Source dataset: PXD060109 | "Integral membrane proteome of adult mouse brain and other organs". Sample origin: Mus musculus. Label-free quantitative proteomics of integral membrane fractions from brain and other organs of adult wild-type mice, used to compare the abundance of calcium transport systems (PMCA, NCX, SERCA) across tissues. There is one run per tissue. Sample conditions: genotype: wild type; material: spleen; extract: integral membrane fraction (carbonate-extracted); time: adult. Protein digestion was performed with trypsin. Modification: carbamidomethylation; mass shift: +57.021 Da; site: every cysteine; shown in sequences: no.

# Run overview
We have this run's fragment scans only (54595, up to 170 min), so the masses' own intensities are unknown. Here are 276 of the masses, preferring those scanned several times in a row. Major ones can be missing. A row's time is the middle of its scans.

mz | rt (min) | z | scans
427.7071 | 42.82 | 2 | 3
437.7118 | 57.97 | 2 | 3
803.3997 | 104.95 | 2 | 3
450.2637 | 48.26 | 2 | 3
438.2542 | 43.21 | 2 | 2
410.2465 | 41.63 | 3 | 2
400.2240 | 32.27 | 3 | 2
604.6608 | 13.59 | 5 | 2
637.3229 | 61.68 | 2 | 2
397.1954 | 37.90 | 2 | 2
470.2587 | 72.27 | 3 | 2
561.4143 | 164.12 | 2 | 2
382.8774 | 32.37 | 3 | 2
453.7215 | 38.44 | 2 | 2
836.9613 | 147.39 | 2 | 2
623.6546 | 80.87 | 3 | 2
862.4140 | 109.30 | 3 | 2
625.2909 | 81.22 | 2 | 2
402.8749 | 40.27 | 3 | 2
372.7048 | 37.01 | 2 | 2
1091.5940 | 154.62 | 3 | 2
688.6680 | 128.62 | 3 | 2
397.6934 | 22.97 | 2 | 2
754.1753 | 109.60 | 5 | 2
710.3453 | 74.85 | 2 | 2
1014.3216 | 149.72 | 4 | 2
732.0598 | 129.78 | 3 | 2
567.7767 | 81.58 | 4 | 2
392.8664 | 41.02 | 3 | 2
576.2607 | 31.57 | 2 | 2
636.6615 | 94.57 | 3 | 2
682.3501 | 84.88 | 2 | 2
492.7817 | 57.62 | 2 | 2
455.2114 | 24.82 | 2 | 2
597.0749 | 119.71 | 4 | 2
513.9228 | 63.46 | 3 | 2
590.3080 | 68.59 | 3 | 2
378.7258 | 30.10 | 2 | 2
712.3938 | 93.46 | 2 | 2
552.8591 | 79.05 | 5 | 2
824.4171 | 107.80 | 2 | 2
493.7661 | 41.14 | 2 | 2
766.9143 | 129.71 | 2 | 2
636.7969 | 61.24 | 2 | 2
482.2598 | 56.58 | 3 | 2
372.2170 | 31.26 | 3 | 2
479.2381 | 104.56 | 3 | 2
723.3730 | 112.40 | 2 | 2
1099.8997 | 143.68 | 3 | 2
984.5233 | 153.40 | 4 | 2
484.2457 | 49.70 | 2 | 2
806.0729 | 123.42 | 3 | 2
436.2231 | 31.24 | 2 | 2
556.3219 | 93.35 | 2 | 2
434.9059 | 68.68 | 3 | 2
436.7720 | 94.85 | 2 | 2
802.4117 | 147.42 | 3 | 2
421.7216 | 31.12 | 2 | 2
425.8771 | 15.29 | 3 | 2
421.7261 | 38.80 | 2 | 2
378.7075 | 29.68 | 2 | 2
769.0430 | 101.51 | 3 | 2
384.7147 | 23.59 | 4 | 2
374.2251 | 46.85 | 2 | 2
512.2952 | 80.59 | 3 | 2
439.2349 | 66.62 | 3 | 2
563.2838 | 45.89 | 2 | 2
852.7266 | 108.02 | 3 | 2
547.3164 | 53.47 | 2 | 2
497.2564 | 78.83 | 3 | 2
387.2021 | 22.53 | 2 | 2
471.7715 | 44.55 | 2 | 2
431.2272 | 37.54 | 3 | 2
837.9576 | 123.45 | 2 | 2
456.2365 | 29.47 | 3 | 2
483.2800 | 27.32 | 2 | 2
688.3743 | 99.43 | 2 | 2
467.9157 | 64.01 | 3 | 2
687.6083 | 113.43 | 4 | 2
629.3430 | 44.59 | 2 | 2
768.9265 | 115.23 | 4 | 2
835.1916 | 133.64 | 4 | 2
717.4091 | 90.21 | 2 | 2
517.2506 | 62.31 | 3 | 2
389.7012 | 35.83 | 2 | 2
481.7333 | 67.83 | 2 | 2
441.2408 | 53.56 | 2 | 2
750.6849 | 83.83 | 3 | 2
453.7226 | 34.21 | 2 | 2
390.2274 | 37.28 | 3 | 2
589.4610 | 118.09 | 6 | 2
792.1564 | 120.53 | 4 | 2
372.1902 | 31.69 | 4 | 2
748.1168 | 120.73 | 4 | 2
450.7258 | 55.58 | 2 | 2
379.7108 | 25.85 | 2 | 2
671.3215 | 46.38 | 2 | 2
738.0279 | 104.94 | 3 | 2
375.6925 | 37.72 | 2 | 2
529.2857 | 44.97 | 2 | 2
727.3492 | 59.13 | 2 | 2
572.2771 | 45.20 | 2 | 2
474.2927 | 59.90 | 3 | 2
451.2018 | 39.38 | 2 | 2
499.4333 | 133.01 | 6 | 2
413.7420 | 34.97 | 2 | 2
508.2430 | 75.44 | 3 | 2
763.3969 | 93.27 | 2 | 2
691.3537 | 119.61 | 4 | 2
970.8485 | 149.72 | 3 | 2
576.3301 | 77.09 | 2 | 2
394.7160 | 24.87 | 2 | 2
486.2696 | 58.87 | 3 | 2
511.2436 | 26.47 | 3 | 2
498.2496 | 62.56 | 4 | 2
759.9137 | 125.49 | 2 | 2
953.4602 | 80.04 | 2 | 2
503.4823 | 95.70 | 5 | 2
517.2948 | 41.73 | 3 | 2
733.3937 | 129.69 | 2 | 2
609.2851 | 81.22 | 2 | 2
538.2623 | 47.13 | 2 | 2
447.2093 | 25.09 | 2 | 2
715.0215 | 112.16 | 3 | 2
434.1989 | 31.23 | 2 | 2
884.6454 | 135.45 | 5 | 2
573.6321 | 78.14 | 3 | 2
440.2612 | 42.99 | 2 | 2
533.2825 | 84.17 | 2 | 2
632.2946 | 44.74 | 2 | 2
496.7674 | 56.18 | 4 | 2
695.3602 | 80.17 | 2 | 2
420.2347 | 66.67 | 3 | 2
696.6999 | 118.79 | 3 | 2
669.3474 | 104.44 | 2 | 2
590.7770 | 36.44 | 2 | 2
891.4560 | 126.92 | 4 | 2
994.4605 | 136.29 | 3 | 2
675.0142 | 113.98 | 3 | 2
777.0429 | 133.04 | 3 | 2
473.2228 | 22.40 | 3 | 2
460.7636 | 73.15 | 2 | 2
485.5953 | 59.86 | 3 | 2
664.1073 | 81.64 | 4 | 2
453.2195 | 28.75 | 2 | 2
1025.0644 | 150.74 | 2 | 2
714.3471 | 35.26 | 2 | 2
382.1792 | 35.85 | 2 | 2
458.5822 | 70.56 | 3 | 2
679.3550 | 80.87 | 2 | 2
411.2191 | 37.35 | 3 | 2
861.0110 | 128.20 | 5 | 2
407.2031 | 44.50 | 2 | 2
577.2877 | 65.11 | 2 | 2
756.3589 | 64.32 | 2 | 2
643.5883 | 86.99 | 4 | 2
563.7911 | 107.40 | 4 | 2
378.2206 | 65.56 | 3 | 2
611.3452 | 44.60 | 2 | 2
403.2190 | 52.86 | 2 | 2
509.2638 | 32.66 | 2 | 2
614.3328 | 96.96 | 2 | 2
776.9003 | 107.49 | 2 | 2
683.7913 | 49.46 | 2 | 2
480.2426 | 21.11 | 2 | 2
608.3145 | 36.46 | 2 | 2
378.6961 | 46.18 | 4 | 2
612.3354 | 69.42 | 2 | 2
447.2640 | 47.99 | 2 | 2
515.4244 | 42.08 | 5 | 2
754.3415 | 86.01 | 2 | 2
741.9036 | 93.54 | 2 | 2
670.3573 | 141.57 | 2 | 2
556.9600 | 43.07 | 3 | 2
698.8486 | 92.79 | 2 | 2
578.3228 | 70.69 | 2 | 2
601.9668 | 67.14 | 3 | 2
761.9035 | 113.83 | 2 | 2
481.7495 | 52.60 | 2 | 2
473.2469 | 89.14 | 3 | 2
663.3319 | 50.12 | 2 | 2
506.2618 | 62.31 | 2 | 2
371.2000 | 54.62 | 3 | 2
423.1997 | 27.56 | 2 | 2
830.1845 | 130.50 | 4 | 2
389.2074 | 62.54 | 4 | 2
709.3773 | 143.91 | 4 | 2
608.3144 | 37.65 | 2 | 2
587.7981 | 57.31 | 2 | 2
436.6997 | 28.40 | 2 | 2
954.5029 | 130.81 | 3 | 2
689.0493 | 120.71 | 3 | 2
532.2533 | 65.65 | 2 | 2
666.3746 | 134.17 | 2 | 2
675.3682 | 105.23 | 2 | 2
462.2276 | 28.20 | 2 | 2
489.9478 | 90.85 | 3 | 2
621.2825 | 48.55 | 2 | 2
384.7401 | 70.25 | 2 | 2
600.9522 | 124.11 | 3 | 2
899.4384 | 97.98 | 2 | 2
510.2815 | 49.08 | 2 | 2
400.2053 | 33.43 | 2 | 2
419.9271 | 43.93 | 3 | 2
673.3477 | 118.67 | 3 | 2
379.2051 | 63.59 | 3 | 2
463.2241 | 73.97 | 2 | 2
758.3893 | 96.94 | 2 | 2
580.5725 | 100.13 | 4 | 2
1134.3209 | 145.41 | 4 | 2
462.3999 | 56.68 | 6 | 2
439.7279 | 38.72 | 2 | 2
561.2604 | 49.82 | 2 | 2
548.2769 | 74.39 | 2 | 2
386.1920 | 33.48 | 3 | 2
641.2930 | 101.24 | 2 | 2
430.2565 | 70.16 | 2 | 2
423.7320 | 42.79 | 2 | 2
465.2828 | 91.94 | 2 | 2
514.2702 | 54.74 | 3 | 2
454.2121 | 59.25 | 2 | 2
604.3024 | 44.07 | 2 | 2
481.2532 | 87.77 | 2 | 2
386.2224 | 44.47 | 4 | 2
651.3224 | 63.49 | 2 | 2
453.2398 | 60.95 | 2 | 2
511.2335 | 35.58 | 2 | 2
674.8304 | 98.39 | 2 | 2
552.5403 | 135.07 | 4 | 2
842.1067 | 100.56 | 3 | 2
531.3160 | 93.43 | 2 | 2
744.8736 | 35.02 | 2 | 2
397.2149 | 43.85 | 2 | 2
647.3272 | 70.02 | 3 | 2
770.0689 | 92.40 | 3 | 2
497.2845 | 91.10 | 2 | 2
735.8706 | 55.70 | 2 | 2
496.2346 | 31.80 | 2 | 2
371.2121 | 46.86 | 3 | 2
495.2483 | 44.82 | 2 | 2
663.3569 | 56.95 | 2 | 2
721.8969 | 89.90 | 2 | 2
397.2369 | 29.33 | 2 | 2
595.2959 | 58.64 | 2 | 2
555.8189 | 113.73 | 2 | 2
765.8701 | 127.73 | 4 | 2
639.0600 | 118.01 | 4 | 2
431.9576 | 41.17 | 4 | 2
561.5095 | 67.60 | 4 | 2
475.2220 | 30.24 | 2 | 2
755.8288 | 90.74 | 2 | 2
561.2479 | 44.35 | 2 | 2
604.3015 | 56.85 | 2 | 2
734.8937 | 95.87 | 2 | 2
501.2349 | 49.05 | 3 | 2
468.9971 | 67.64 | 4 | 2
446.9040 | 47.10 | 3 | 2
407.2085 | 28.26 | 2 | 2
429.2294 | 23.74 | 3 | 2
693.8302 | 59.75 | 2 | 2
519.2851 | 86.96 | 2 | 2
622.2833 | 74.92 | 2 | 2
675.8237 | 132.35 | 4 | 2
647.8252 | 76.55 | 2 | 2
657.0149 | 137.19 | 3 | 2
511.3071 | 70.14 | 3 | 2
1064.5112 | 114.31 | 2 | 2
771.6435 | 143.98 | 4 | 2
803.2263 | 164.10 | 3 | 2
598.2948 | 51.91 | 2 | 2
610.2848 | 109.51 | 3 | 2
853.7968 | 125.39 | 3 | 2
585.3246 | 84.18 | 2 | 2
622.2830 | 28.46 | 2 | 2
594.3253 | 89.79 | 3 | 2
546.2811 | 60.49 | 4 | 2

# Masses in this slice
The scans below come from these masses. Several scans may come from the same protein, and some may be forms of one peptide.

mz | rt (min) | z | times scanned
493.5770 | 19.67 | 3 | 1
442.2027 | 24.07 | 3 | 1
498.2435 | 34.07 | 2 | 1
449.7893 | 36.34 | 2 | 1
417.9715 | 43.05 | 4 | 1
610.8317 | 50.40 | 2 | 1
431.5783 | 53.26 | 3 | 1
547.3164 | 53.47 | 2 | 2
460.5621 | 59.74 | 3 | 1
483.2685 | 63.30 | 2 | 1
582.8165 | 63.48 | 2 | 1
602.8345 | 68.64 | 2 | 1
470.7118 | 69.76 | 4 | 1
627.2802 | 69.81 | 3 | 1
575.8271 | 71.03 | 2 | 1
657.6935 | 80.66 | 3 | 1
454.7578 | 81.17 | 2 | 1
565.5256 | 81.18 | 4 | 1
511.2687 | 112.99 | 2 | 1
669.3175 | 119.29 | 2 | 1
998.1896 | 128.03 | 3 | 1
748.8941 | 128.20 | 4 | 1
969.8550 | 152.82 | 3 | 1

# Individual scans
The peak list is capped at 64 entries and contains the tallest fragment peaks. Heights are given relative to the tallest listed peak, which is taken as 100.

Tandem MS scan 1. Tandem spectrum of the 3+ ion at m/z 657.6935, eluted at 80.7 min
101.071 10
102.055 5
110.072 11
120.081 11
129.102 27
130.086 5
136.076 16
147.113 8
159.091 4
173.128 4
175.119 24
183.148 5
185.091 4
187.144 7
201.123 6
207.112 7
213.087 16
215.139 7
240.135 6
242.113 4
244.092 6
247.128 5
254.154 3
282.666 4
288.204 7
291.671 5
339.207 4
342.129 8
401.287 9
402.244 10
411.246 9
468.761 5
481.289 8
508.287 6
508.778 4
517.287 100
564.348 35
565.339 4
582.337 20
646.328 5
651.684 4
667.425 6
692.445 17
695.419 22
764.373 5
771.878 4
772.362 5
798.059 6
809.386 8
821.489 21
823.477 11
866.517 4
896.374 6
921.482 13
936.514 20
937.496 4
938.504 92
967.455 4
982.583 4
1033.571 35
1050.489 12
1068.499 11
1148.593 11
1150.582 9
Fragment assignments:
175.119,y1 +R
288.204,y2 +L
401.287,y3 +L
564.348,y4 +Y
692.445,y5 +K
821.489,y6 +E
411.246,y6(2+)
936.514,y7 +D
468.761,y7(2+)
1033.571,y8 +P
517.287,y8(2+)
1148.593,y9 +D
481.289,b4
582.337,b5 +T
291.671,b5(2+)
695.419,b6 +L
823.477,b7 +Q
938.504,b8 +D
1150.582,b10 +PD
402.244,y6-18(2+)
508.287,y8-18(2+)
508.778,y8-17(2+)
282.666,b5-18(2+)
339.207,b6-18(2+)
921.482,b8-17
667.425,a6
651.684,precursor-18(3+)
173.128,VT-28 internal
185.091,DP-28 internal
187.144,TL-28 internal
201.123,VT internal
213.087,DP internal
215.139,TL internal
244.092,QD internal
342.129,PDE internal
101.071,imm(Q)
102.055,imm(E)
136.076,imm(Y)
Proposed peptide: RPQVTLQDPDEKYLLR 0.99

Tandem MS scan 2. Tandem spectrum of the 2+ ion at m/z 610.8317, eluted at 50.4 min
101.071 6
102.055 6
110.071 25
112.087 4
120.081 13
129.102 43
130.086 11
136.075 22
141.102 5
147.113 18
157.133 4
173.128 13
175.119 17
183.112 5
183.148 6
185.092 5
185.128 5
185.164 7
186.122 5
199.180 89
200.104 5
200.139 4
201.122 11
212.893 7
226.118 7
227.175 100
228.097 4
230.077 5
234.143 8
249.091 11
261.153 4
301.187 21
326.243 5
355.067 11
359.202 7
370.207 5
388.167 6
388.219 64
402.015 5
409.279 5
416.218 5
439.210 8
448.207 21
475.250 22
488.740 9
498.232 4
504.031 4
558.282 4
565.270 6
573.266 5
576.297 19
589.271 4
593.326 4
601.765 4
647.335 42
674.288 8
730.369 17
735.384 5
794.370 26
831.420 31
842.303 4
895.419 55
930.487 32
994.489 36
Fragment assignments:
147.113,y1 +K
234.143,y2 +S
388.219,y4 +PG
475.250,y5 +S
576.297,y6 +T
647.335,y7 +A
794.370,y8 +M(+15.99)
895.419,y9 +T
994.489,y10 +V
227.175,b2 +IL
326.243,b3 +V
930.487,b9
129.102,y1-18
130.086,y1-17
370.207,y4-18
558.282,y6-18
730.369,y8-64
831.420,y9-64
439.210,y9-18(2+)
488.740,y10-18(2+)
409.279,b4-18
199.180,a2
173.128,VT-28 internal
183.112,VT-18 internal
185.092,SP internal
201.122,VT internal
249.091,TM(+15.99) internal
Proposed peptide: ILVTM(+15.99)ATSPGSK 0.99

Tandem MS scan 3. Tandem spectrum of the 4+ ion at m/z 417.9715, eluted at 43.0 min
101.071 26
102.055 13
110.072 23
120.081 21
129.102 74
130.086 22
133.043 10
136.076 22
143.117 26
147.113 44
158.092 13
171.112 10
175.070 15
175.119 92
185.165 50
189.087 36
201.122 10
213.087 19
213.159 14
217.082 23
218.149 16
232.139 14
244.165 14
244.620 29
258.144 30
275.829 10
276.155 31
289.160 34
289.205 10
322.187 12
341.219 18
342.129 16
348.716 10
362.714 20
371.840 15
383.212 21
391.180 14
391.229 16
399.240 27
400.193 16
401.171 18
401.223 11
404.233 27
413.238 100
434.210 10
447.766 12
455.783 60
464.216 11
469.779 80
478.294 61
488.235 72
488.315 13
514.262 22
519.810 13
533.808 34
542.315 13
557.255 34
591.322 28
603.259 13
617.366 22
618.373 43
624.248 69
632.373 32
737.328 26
Fragment assignments:
147.113,y1 +K
276.155,y2 +E
391.180,y3 +D
488.235,y4 +P
244.620,y4(2+)
603.259,y5 +D
362.714,b6(2+)
413.238,b7(2+) +T
275.829,b7(3+)
469.779,b8(2+) +L
533.808,b9(2+) +Q
591.322,b10(2+) +D
129.102,y1-18
130.086,y1-17
258.144,y2-18
383.212,b3-17
404.233,b7-18(2+)
342.129,PDE internal
101.071,imm(Q)
102.055,imm(E)
Proposed peptide: SRRPQVTLQDPDEK 0.99

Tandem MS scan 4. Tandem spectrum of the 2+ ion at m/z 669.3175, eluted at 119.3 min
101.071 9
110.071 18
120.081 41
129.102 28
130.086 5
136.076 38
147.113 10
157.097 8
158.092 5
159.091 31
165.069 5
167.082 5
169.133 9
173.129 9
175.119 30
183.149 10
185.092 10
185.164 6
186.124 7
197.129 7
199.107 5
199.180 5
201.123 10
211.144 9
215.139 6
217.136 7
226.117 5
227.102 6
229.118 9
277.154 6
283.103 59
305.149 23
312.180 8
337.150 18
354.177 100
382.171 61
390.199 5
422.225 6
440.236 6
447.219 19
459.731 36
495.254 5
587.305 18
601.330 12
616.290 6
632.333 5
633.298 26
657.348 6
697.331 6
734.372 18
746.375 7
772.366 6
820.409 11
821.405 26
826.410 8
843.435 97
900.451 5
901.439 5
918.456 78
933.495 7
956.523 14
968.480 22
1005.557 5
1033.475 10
Fragment assignments:
175.119,y1 +R
312.180,y2 +H
440.236,y3 +Q
587.305,y4 +F
734.372,y5 +F
821.405,y6 +S
918.456,y7 +P
459.731,y7(2+)
1033.475,y8 +D
305.149,b2 +(+27.99)-YL
158.092,y1-17
422.225,y3-18
900.451,y7-18
277.154,a2
101.071,imm(Q)
110.071,imm(H)
120.081,imm(F)
136.076,imm(Y)
Proposed peptide: (+27.99)-YLDPSFFQHR 0.90

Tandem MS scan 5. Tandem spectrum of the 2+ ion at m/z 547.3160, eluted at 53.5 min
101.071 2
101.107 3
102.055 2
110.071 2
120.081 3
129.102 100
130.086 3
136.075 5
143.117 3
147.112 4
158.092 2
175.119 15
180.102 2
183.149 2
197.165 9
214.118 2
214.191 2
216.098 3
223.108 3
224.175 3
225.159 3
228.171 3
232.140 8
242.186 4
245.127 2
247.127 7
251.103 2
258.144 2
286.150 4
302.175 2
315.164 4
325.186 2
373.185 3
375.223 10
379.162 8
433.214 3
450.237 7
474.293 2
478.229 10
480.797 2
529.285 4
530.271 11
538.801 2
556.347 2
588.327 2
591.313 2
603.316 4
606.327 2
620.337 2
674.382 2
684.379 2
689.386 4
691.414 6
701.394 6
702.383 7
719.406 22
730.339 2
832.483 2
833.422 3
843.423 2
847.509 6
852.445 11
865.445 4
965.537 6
Fragment assignments:
247.127,y2 +ID
375.223,y3 +K
474.293,y4 +V
588.327,y5 +N
689.386,y6 +T
852.445,y7 +Y
965.537,y8 +I
242.186,b2 +KI
620.337,b5 +YTN
719.406,b6 +V
847.509,b7 +K
480.797,b8(2+) +I
224.175,b2-18
225.159,b2-17
603.316,b5-17
701.394,b6-18
702.383,b6-17
101.107,a1
214.191,a2
691.414,a6
538.801,precursor-17(2+)
315.164,TNV internal
379.162,YTN internal
478.229,YTNV internal
136.075,imm(Y)
Proposed peptide: KIYTNVKID 0.99

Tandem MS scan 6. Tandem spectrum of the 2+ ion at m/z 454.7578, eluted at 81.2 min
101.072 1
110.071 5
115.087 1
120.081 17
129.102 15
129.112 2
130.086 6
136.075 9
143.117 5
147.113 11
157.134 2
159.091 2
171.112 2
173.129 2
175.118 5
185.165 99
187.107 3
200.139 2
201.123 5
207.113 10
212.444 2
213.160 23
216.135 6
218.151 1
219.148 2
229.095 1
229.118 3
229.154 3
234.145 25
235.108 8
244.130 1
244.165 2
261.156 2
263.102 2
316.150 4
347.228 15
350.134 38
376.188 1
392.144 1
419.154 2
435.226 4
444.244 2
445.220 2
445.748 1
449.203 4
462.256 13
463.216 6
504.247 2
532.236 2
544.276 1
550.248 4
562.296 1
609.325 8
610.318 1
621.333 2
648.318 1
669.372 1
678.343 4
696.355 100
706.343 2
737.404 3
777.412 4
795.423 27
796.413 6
Fragment assignments:
147.113,y1 +K
234.145,y2 +S
347.228,y3 +L
462.256,y4 +D
609.325,y5 +F
696.355,y6 +S
795.423,y7 +V
213.160,b2 +IV
129.102,y1-18
130.086,y1-17
216.135,y2-18
444.244,y4-18
678.343,y6-18
777.412,y7-18
544.276,b5-18
185.165,a2
445.748,precursor-18(2+)
173.129,LS-28 internal
187.107,VS internal
201.123,LS internal
207.113,SF-28 internal
229.118,DL internal
235.108,SF internal
263.102,FD internal
316.150,DLS internal
350.134,SFD internal
376.188,FDL internal
449.203,VSFD internal
463.216,SFDL internal
120.081,imm(F)
Proposed peptide: IVSFDLSK 0.99

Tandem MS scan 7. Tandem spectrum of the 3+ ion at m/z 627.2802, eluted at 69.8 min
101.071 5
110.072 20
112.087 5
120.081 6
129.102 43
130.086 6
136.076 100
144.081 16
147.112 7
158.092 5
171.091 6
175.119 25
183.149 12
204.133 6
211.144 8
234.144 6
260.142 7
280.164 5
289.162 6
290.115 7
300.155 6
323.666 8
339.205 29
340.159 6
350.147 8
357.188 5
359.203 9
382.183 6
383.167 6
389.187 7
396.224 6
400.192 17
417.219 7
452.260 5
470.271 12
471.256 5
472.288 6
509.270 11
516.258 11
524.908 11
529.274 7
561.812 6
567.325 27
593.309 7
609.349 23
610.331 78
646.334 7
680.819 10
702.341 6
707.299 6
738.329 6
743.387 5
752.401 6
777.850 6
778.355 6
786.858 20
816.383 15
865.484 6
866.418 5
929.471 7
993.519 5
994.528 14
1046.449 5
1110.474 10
Fragment assignments:
147.112,y1 +K
234.144,y2 +S
509.270,y4 +FQ
646.334,y5 +H
323.666,y5(2+)
866.418,y7 +GY
1110.474,y9 +ED
680.819,y11(2+) +HL
738.329,y12(2+) +D
786.858,y13(2+) +P
524.908,y13(3+)
129.102,y1-18
130.086,y1-17
777.850,y13-18(2+)
778.355,y13-17(2+)
290.115,b3-18
350.147,PDH internal
707.299,PDHLED internal
101.071,imm(Q)
110.072,imm(H)
120.081,imm(F)
136.076,imm(Y)
Proposed peptide: GSYPDHLEDGYHFQSK 0.99

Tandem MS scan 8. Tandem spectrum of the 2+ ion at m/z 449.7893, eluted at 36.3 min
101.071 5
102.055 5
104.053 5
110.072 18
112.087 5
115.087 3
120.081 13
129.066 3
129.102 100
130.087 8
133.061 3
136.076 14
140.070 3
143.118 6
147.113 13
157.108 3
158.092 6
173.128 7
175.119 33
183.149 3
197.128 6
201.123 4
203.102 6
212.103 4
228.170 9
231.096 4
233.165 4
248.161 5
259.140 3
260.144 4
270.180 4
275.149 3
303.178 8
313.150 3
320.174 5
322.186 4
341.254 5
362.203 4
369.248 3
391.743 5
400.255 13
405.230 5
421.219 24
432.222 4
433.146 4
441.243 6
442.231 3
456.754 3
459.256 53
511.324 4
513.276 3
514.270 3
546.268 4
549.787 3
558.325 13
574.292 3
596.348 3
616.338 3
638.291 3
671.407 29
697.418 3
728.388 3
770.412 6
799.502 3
Fragment assignments:
147.113,y1 +K
248.161,y2 +T
362.203,y3 +N
459.256,y4 +P
558.325,y5 +V
671.407,y6 +L
799.502,y7 +K
400.255,y7(2+)
228.170,b2 +VK
341.254,b3 +L
129.102,y1-18
130.087,y1-17
441.243,y4-18
442.231,y4-17
391.743,y7-17(2+)
313.150,PNT internal
Proposed peptide: VKLVPNTK 0.99

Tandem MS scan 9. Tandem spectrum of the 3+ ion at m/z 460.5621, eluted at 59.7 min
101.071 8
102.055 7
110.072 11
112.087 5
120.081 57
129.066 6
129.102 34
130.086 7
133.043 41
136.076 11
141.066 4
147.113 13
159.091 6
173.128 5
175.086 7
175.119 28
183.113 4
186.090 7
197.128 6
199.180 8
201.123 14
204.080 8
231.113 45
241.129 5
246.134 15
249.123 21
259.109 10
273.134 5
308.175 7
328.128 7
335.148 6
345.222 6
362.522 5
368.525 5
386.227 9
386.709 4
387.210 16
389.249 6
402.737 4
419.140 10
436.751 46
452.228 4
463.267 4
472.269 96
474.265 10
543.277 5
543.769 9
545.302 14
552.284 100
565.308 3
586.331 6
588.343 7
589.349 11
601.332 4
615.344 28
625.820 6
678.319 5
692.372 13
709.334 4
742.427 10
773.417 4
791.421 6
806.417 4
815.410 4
Fragment assignments:
175.119,y1 +R
389.249,y3 +LT
615.344,y5 +PE
308.175,y5(2+)
386.227,y6(2+) +R
436.751,y7(2+) +T
472.269,y8(2+) +A
552.284,y9(2+) +C
368.525,y9(3+)
625.820,y10(2+) +F
463.267,y8-18(2+)
543.277,y9-18(2+)
543.769,y9-17(2+)
259.109,b2-18
419.140,b3-18
102.055,a1
249.123,a2
112.087,imm(R-17)
120.081,imm(F)
133.043,imm(C(cam))
Proposed peptide: EFCATRPELTR 0.99
Likely co-fragmented peptide: EVFAEAVR/2 at m/z 460.75, with y3 345.222, y4 474.265, y5 545.302, y6 692.372

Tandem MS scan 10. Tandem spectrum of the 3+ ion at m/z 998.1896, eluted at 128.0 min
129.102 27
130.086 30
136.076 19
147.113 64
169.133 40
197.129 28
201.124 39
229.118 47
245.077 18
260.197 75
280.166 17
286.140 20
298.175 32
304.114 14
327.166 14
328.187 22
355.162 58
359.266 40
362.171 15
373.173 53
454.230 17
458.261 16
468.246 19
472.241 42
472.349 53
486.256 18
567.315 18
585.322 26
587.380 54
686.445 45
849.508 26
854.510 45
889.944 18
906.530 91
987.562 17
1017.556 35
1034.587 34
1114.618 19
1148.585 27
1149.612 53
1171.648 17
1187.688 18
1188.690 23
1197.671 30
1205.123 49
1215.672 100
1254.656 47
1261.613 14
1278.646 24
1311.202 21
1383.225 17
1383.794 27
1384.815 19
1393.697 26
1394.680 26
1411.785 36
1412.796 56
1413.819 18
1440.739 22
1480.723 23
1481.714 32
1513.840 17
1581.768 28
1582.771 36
Fragment assignments:
147.113,y1 +K
260.197,y2 +I
359.266,y3 +V
472.349,y4 +L
587.380,y5 +D
686.445,y6 +V
849.508,y7 +Y
906.530,y8 +G
1034.587,y9 +Q
1149.612,y10 +D
1278.646,y11 +E
1393.697,y12 +D
1480.723,y13 +S
1581.768,y14 +T
229.118,b2 +ID
286.140,b3 +G
373.173,b4 +S
486.256,b5 +L
585.322,b6 +V
854.510,b8 +IR
1114.618,b10 +PY
1215.672,b11 +T
1411.785,b13 +PV
129.102,y1-18
130.086,y1-17
1017.556,y9-17
355.162,b4-18
468.246,b5-18
567.315,b6-18
1197.671,b11-18
201.124,a2
458.261,a5
1383.794,a13
169.133,PV-28 internal
197.129,PV internal
245.077,DE internal
280.166,TPV-18 internal
298.175,TPV internal
304.114,TSD internal
328.187,VDL internal
362.171,PYT internal
136.076,imm(Y)
1412.796,b13 13C
1481.714,y13 13C
1582.771,y14 13C
Proposed peptide: IDGSLVIRPYTPVTSDEDQGYVDLVIK 0.99

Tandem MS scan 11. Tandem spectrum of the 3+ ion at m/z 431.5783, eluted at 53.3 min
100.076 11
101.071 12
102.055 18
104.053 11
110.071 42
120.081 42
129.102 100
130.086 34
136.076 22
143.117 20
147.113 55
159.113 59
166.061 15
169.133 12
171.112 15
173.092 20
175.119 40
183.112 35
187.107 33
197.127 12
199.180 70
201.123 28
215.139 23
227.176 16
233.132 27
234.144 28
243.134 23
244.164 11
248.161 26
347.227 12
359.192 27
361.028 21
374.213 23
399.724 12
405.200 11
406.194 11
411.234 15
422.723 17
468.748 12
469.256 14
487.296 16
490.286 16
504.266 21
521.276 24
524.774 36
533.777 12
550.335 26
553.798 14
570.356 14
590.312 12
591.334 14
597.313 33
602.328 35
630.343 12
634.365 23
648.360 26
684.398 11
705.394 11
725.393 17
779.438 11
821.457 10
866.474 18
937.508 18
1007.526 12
Fragment assignments:
147.113,y1 +K
550.335,y4 +FQK
779.438,y6 +TQ
866.474,y7 +S
937.508,y8 +A
469.256,y8(2+)
533.777,y9(2+) +E
590.312,y10(2+) +L
227.176,b2 +LL
129.102,y1-18
130.086,y1-17
524.774,y9-18(2+)
597.313,b6-18
725.393,b7-18
199.180,a2
101.071,imm(Q)
102.055,imm(E)
120.081,imm(F)
Proposed peptide: LLEASTQFQKK 0.99

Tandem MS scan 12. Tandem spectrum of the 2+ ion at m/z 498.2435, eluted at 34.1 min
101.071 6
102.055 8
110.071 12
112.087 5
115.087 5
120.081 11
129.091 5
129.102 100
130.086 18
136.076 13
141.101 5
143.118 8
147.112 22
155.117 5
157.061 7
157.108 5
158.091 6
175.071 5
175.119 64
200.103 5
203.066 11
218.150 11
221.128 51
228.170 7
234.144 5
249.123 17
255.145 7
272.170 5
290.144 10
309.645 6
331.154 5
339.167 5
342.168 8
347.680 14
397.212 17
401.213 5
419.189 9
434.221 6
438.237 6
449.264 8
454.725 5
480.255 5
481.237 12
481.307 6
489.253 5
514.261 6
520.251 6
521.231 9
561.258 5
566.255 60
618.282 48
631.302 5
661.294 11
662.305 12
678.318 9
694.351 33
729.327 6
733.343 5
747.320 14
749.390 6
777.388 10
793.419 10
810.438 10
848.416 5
Fragment assignments:
175.119,y1 +R
290.144,y2 +D
419.189,y3 +E
566.255,y4 +F
694.351,y5 +K
347.680,y5(2+)
793.419,y6 +V
397.212,y6(2+)
454.725,y7(2+) +D
203.066,b2 +SD
157.108,y1-18
158.091,y1-17
339.167,y5-17(2+)
175.071,a2
102.055,imm(E)
112.087,imm(R-17)
120.081,imm(F)
Proposed peptide: SDVKFEDR 0.99

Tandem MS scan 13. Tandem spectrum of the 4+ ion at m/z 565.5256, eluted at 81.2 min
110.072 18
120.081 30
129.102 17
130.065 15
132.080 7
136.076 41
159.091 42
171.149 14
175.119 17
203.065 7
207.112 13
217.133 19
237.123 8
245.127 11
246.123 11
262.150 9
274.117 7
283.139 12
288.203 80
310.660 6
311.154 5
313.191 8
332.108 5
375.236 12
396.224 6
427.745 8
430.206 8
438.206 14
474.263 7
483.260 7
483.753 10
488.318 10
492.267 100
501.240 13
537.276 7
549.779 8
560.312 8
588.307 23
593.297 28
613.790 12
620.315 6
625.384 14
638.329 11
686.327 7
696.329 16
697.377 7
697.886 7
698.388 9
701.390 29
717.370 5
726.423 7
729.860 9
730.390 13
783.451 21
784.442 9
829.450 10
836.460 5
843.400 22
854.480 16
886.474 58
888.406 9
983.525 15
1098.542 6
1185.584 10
Fragment assignments:
175.119,y1 +R
262.150,y2 +S
375.236,y3 +L
488.318,y4 +L
625.384,y5 +H
313.191,y5(2+)
726.423,y6 +T
783.451,y7 +G
854.480,y8 +A
427.745,y8(2+)
983.525,y9 +E
492.267,y9(2+)
1098.542,y10 +D
549.779,y10(2+)
1185.584,y11 +S
593.297,y11(2+)
686.327,y12(2+) +W
729.860,y13(2+) +S
438.206,b4
537.276,b5 +V
638.329,b6 +T
888.406,b8 +YS
245.127,y2-17
836.460,y8-18
483.260,y9-18(2+)
483.753,y9-17(2+)
283.139,b3-18
620.315,b6-18
310.660,b6-18(2+)
311.154,b6-17(2+)
203.065,SD internal
246.123,SW-28 internal
274.117,SW internal
332.108,SDE internal
110.072,imm(H)
136.076,imm(Y)
159.091,imm(W)
Proposed peptide: KGDHVTYSWSDEAGTHLLSR 0.99
Likely co-fragmented peptide: FPGQLNADLR/2 at m/z 565.80, with y2 288.203, b4 430.206, y4 474.263, y5 588.307, y6 701.390, y7 829.450, b8 843.400, y8 886.474

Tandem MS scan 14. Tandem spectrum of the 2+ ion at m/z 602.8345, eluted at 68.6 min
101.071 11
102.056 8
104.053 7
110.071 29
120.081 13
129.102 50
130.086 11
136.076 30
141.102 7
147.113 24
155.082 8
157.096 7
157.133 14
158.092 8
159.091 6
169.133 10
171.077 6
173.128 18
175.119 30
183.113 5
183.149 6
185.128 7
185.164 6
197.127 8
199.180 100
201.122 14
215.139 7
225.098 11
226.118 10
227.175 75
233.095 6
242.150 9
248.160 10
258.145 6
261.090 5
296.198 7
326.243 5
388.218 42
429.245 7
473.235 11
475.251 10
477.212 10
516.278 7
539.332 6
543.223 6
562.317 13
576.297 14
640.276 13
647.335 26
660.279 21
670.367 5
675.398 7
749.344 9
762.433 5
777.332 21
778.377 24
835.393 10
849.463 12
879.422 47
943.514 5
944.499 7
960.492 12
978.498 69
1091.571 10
Relative to scan 2, the neutral mass is about 15.99 Da lighter. Shared peaks include that scan's b2, b3, y1, y4, y5, y6 and y7. Shifted by that mass: scan 2's y8 to 778.377, y9 to 879.422, y10 to 978.498.
Fragment assignments:
147.113,y1 +K
388.218,y4 +PGS
475.251,y5 +S
576.297,y6 +T
647.335,y7 +A
778.377,y8 +M
879.422,y9 +T
978.498,y10 +V
1091.571,y11 +L
227.175,b2 +IL
326.243,b3 +V
129.102,y1-18
130.086,y1-17
199.180,a2
155.082,PG internal
173.128,VT-28 internal
183.113,VT-18 internal
201.122,VT internal
233.095,TM internal
104.053,imm(M)
Proposed peptide: ILVTMATSPGSK 0.99

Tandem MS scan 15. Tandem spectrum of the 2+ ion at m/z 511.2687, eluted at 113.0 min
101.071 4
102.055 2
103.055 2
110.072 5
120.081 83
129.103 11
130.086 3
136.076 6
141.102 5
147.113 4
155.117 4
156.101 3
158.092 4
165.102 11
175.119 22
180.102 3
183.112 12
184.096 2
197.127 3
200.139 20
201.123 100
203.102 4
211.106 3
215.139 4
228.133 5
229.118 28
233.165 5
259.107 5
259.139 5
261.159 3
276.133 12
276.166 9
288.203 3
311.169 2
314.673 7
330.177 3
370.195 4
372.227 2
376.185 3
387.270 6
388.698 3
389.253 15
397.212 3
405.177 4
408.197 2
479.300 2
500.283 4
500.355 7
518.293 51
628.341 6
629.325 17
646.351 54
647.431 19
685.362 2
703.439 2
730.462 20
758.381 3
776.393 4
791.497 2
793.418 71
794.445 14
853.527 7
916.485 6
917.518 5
Fragment assignments:
175.119,y1 +R
276.166,y2 +T
389.253,y3 +L
518.293,y4 +E
646.351,y5 +Q
793.418,y6 +F
397.212,y6(2+)
229.118,b2 +DL
376.185,b3 +F
158.092,y1-17
259.139,y2-17
372.227,y3-17
500.283,y4-18
628.341,y5-18
629.325,y5-17
314.673,y5-18(2+)
776.393,y6-17
388.698,y6-17(2+)
211.106,b2-18
201.123,a2
197.127,LT-18 internal
215.139,LT internal
233.165,LF-28 internal
261.159,LF internal
276.133,FQ internal
405.177,FQE internal
101.071,imm(Q)
102.055,imm(E)
120.081,imm(F)
Proposed peptide: DLFQELTR 0.99

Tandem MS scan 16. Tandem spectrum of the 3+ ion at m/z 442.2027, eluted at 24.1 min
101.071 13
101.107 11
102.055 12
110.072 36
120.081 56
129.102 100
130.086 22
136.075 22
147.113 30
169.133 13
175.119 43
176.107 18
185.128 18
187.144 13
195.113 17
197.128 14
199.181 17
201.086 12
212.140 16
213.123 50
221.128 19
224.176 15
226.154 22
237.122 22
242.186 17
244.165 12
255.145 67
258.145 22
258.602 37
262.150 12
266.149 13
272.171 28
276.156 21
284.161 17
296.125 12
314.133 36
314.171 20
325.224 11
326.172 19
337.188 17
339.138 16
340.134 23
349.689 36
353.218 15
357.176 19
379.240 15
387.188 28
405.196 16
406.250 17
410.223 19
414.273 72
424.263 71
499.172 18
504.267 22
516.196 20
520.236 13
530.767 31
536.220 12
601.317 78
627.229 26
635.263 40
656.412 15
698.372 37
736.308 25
Fragment assignments:
147.113,y1 +K
276.156,y2 +E
405.196,y3 +E
504.267,y4 +V
601.317,y5 +P
698.372,y6 +P
349.689,y6(2+)
339.138,b3 +SNH
499.172,b4 +C
627.229,b5 +Q
129.102,y1-18
130.086,y1-17
258.145,y2-18
387.188,y3-18
326.172,PVE internal
101.071,imm(Q)
101.107,imm(K)
102.055,imm(E)
110.072,imm(H)
Proposed peptide: SNHCQPPVEEK 0.99

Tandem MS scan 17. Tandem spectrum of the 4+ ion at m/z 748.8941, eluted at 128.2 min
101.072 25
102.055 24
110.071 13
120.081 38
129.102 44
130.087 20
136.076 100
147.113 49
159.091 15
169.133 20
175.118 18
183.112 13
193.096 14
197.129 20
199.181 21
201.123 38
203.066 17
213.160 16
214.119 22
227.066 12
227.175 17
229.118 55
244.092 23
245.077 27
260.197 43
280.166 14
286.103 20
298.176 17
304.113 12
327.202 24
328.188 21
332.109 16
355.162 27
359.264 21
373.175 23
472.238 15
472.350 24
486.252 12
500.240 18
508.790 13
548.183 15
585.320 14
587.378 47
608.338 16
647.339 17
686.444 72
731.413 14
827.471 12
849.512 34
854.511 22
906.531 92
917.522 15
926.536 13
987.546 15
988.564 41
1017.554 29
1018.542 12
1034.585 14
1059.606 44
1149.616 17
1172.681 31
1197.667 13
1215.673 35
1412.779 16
The same neutral mass as scan 10, in a different charge state and at about the same time. Recurring here: scan 10's y3, y4, y5, y6, y7, y8, y9 and y10.
Fragment assignments:
147.113,y1 +K
260.197,y2 +I
359.264,y3 +V
472.350,y4 +L
587.378,y5 +D
686.444,y6 +V
849.512,y7 +Y
906.531,y8 +G
1034.585,y9 +Q
1149.616,y10 +D
229.118,b2 +ID
373.175,b4 +GS
486.252,b5 +L
585.320,b6 +V
854.511,b8 +IR
1215.673,b11 +PYT
608.338,b11(2+)
129.102,y1-18
130.087,y1-17
1017.554,y9-17
508.790,y9-18(2+)
355.162,b4-18
1197.667,b11-18
201.123,a2
169.133,PV-28 internal
197.129,PV internal
203.066,SD internal
213.160,LV internal
227.066,DE-18 internal
244.092,DQ internal
245.077,DE internal
280.166,TPV-18 internal
286.103,TSD-18 internal
298.176,TPV internal
304.113,TSD internal
328.188,VDL internal
332.109,SDE internal
101.072,imm(Q)
102.055,imm(E)
136.076,imm(Y)
Proposed peptide: IDGSLVIRPYTPVTSDEDQGYVDLVIK 0.99

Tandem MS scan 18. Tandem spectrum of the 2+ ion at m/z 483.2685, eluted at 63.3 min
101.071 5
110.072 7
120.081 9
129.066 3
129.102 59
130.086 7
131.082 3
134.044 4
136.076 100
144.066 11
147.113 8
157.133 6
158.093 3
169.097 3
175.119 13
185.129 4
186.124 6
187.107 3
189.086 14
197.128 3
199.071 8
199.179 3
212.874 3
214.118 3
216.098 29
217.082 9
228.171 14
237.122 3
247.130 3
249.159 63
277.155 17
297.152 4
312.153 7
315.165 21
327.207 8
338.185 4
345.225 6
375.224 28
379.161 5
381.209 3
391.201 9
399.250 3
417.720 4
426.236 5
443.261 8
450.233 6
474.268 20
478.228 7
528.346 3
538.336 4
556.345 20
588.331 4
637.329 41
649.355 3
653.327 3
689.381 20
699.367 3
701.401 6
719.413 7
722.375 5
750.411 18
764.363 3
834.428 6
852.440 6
Compared with scan 5, the neutral mass is about 128.10 Da lighter. Shared peaks include scan 5's y2, y3, y5, y6 and y7. Moved by the same mass: scan 5's b7 to 719.413 (b6 here).
Fragment assignments:
134.044,y1 +D
247.130,y2 +I
375.224,y3 +K
588.331,y5 +NV
689.381,y6 +T
852.440,y7 +Y
277.155,b2 +IY
719.413,b6
834.428,y7-18
417.720,y7-18(2+)
701.401,b6-18
249.159,a2
474.268,precursor-18(2+)
315.165,TNV internal
379.161,YTN internal
443.261,TNVK internal
478.228,YTNV internal
136.076,imm(Y)
Proposed peptide: IYTNVKID 0.99

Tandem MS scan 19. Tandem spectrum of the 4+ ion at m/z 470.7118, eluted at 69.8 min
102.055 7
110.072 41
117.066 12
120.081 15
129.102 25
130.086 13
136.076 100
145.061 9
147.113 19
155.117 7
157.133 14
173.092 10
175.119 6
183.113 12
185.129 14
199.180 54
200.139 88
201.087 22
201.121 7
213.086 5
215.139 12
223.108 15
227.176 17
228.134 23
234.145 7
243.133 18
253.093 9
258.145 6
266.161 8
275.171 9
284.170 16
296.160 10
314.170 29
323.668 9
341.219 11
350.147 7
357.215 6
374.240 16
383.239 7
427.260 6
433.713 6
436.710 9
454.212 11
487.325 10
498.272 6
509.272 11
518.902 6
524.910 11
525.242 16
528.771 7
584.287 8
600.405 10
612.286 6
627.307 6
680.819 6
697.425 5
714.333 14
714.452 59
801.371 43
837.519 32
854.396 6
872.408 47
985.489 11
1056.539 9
Same neutral mass as scan 7, in a different charge state and at about the same time. Shared peaks include that scan's y1, y2, y4, y5(2+), y11(2+) and y13(3+).
Fragment assignments:
147.113,y1 +K
234.145,y2 +S
509.272,y4 +FQ
323.668,y5(2+) +H
433.713,y7(2+) +GY
612.286,y10(2+) +LED
680.819,y11(2+) +H
454.212,y11(3+)
524.910,y13(3+) +PD
145.061,b2 +GS
129.102,y1-18
130.086,y1-17
173.092,y3-17(2+)
117.066,a2
350.147,PDH internal
102.055,imm(E)
110.072,imm(H)
120.081,imm(F)
136.076,imm(Y)
525.242,y13(3+) 13C
Proposed peptide: GSYPDHLEDGYHFQSK 0.99

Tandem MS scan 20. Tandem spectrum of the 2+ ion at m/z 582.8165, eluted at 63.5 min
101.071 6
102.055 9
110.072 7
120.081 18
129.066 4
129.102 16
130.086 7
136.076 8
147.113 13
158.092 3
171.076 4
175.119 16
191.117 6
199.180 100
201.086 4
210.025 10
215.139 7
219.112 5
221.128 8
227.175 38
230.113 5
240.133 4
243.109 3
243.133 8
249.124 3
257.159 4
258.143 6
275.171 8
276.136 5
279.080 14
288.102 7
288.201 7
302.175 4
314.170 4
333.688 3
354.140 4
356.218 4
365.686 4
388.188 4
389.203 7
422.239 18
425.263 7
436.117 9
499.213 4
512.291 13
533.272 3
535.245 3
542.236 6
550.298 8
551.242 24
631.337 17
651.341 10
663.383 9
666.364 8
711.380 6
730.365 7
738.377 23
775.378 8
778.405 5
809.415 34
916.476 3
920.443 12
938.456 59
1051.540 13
Compared with scan 11, the neutral mass is about 128.09 Da lighter. The peaks in common include that scan's b2 and y1. Moved by the same mass: scan 11's y4 to 422.239 (y3 here), y6 to 651.341 (y5 here), y7 to 738.377 (y6 here), y8 to 809.415 (y7 here).
Fragment assignments:
147.113,y1 +K
275.171,y2 +Q
422.239,y3 +F
550.298,y4 +Q
651.341,y5 +T
738.377,y6 +S
809.415,y7 +A
938.456,y8 +E
1051.540,y9 +L
227.175,b2 +LL
356.218,b3 +E
129.102,y1-18
130.086,y1-17
257.159,y2-18
258.143,y2-17
533.272,y4-17
920.443,y8-18
199.180,a2
201.086,EA internal
215.139,LE-28 internal
230.113,TQ internal
243.133,LE internal
276.136,QF internal
314.170,LEA internal
101.071,imm(Q)
102.055,imm(E)
120.081,imm(F)
Proposed peptide: LLEASTQFQK 0.99

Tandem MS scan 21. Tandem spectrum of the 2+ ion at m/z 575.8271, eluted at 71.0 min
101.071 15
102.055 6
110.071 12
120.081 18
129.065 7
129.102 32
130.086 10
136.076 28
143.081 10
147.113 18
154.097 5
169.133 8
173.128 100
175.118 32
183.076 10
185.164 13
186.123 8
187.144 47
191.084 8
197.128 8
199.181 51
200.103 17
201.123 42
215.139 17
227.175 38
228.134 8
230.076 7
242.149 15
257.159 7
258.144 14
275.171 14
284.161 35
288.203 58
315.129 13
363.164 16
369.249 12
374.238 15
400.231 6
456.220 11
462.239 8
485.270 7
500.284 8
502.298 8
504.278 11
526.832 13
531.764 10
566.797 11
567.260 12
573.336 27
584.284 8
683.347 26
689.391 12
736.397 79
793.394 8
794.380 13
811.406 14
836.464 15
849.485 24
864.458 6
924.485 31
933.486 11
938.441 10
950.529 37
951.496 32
Fragment assignments:
147.113,y1 +K
275.171,y2 +Q
374.238,y3 +V
502.298,y4 +Q
573.336,y5 +A
736.397,y6 +Y
849.485,y7 +I
950.529,y8 +T
201.123,b2 +SL
129.102,y1-18
130.086,y1-17
257.159,y2-18
258.144,y2-17
485.270,y4-17
284.161,b3-18
173.128,a2
363.164,YAQ internal
101.071,imm(Q)
136.076,imm(Y)
Proposed peptide: SLTIYAQVQK 0.99

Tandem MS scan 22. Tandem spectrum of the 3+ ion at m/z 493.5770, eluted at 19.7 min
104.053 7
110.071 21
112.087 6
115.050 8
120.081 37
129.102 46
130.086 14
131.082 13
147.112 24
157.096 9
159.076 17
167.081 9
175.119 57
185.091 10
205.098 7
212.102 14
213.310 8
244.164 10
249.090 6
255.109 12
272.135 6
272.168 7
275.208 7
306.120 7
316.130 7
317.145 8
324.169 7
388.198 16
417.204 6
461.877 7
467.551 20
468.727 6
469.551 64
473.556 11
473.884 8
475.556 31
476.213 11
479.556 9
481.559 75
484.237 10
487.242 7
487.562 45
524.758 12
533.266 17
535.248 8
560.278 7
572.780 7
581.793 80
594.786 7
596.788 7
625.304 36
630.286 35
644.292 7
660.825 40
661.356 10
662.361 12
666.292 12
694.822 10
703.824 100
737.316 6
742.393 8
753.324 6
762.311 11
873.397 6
Fragment assignments:
175.119,y1 +R
272.168,y2 +P
533.266,y10(2+)
581.793,y11(2+) +P
625.304,y12(2+) +S
660.825,y13(2+) +A
159.076,b2 +AS
317.145,b4 +AS
524.758,y10-17(2+)
572.780,y11-18(2+)
212.102,b3-18
644.292,b14-17(2+)
131.082,a2
112.087,imm(R-17)
Proposed peptide: ASASPSTSSTSSRPR 0.90

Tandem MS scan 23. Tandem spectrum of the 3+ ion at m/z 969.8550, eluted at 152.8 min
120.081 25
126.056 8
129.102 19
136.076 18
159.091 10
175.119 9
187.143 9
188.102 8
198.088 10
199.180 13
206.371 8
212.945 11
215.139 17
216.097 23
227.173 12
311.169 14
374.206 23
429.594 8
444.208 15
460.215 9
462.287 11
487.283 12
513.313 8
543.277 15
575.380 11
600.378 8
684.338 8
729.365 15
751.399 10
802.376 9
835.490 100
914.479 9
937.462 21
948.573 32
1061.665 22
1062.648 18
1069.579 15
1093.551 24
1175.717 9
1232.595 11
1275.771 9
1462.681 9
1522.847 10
Fragment assignments:
462.287,y4
575.380,y5 +L
835.490,y7 +PY
948.573,y8 +I
1061.665,y9 +L
1275.771,y11 +TL
216.097,b2 +NT
444.208,b4 +ID
543.277,b5 +V
729.365,b6 +W
1462.681,b12
129.102,y1-18
198.088,b2-18
311.169,b3-18
188.102,a2
187.143,TI-28 internal
199.180,LL-28 internal
215.139,TI internal
227.173,LL internal
374.206,IPY internal
120.081,imm(F)
136.076,imm(Y)
159.091,imm(W)
Proposed peptide: NTIDVWWLFDDGGLTLLIPYLLTTK 0.90

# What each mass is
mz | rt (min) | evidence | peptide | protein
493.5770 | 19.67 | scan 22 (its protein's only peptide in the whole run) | ASASPSTSSTSSRPR | Phactr2 (rests on one peptide)
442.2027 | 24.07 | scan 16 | SNHCQPPVEEK | Slamf1
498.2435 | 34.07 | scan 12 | SDVKFEDR | Tm9sf3
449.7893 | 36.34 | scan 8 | VKLVPNTK | Tm9sf3
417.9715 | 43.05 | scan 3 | SRRPQVTLQDPDEK | Cyb5r1
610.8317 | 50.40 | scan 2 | ILVTM(+15.99)ATSPGSK | Slamf1
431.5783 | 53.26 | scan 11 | LLEASTQFQKK | Slc12a2
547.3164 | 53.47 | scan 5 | KIYTNVKID | Tm9sf3
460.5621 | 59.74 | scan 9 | EFCATRPELTR | Grk6
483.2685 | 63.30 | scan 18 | IYTNVKID | Tm9sf3
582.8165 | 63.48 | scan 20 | LLEASTQFQK | Slc12a2
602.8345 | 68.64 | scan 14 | ILVTMATSPGSK | Slamf1
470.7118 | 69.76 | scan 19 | GSYPDHLEDGYHFQSK | Slamf1
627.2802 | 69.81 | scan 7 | GSYPDHLEDGYHFQSK | Slamf1
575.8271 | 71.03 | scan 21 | SLTIYAQVQK | Slamf1
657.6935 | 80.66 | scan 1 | RPQVTLQDPDEKYLLR | Cyb5r1
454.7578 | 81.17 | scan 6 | IVSFDLSK | Slamf1
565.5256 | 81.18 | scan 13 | KGDHVTYSWSDEAGTHLLSR | Slamf1
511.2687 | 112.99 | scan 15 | DLFQELTR | Grk6
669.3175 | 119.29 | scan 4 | (+27.99)-YLDPSFFQHR | Tm9sf3
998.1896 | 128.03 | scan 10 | IDGSLVIRPYTPVTSDEDQGYVDLVIK | Cyb5r1
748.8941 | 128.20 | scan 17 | IDGSLVIRPYTPVTSDEDQGYVDLVIK | Cyb5r1
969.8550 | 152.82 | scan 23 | NTIDVWWLFDDGGLTLLIPYLLTTK | Slc12a2

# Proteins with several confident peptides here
- Scans 1, 3, 10 and 17: 3 peptides of NADH-cytochrome b5 reductase 1 (Cyb5r1, Q9DB73). These scans cover residues 33-50 and 89-115 of its 305 residues.
- Scans 2, 6, 7, 13, 14, 16, 19 and 21: 6 peptides of Signaling lymphocytic activation molecule (Slamf1, Q9QUM4). These scans cover residues 63-74, 79-102, 171-190 and 273-293 of its 343 residues.
- Scans 4, 5, 8, 12 and 18: 5 peptides of Transmembrane 9 superfamily member 3 (Tm9sf3, Q9ET30). These scans cover residues 179-186, 198-205, 209-218 and 579-587 of its 587 residues.
- Scans 9 and 15: 2 peptides of G protein-coupled receptor kinase 6 (Grk6, O70293). These scans cover residues 69-79 and 140-147 of its 576 residues.
- Scans 11, 20 and 23: 3 peptides of Solute carrier family 12 member 2 (Slc12a2, P55012). These scans cover residues 1001-1011 and 1015-1039 of its 1205 residues.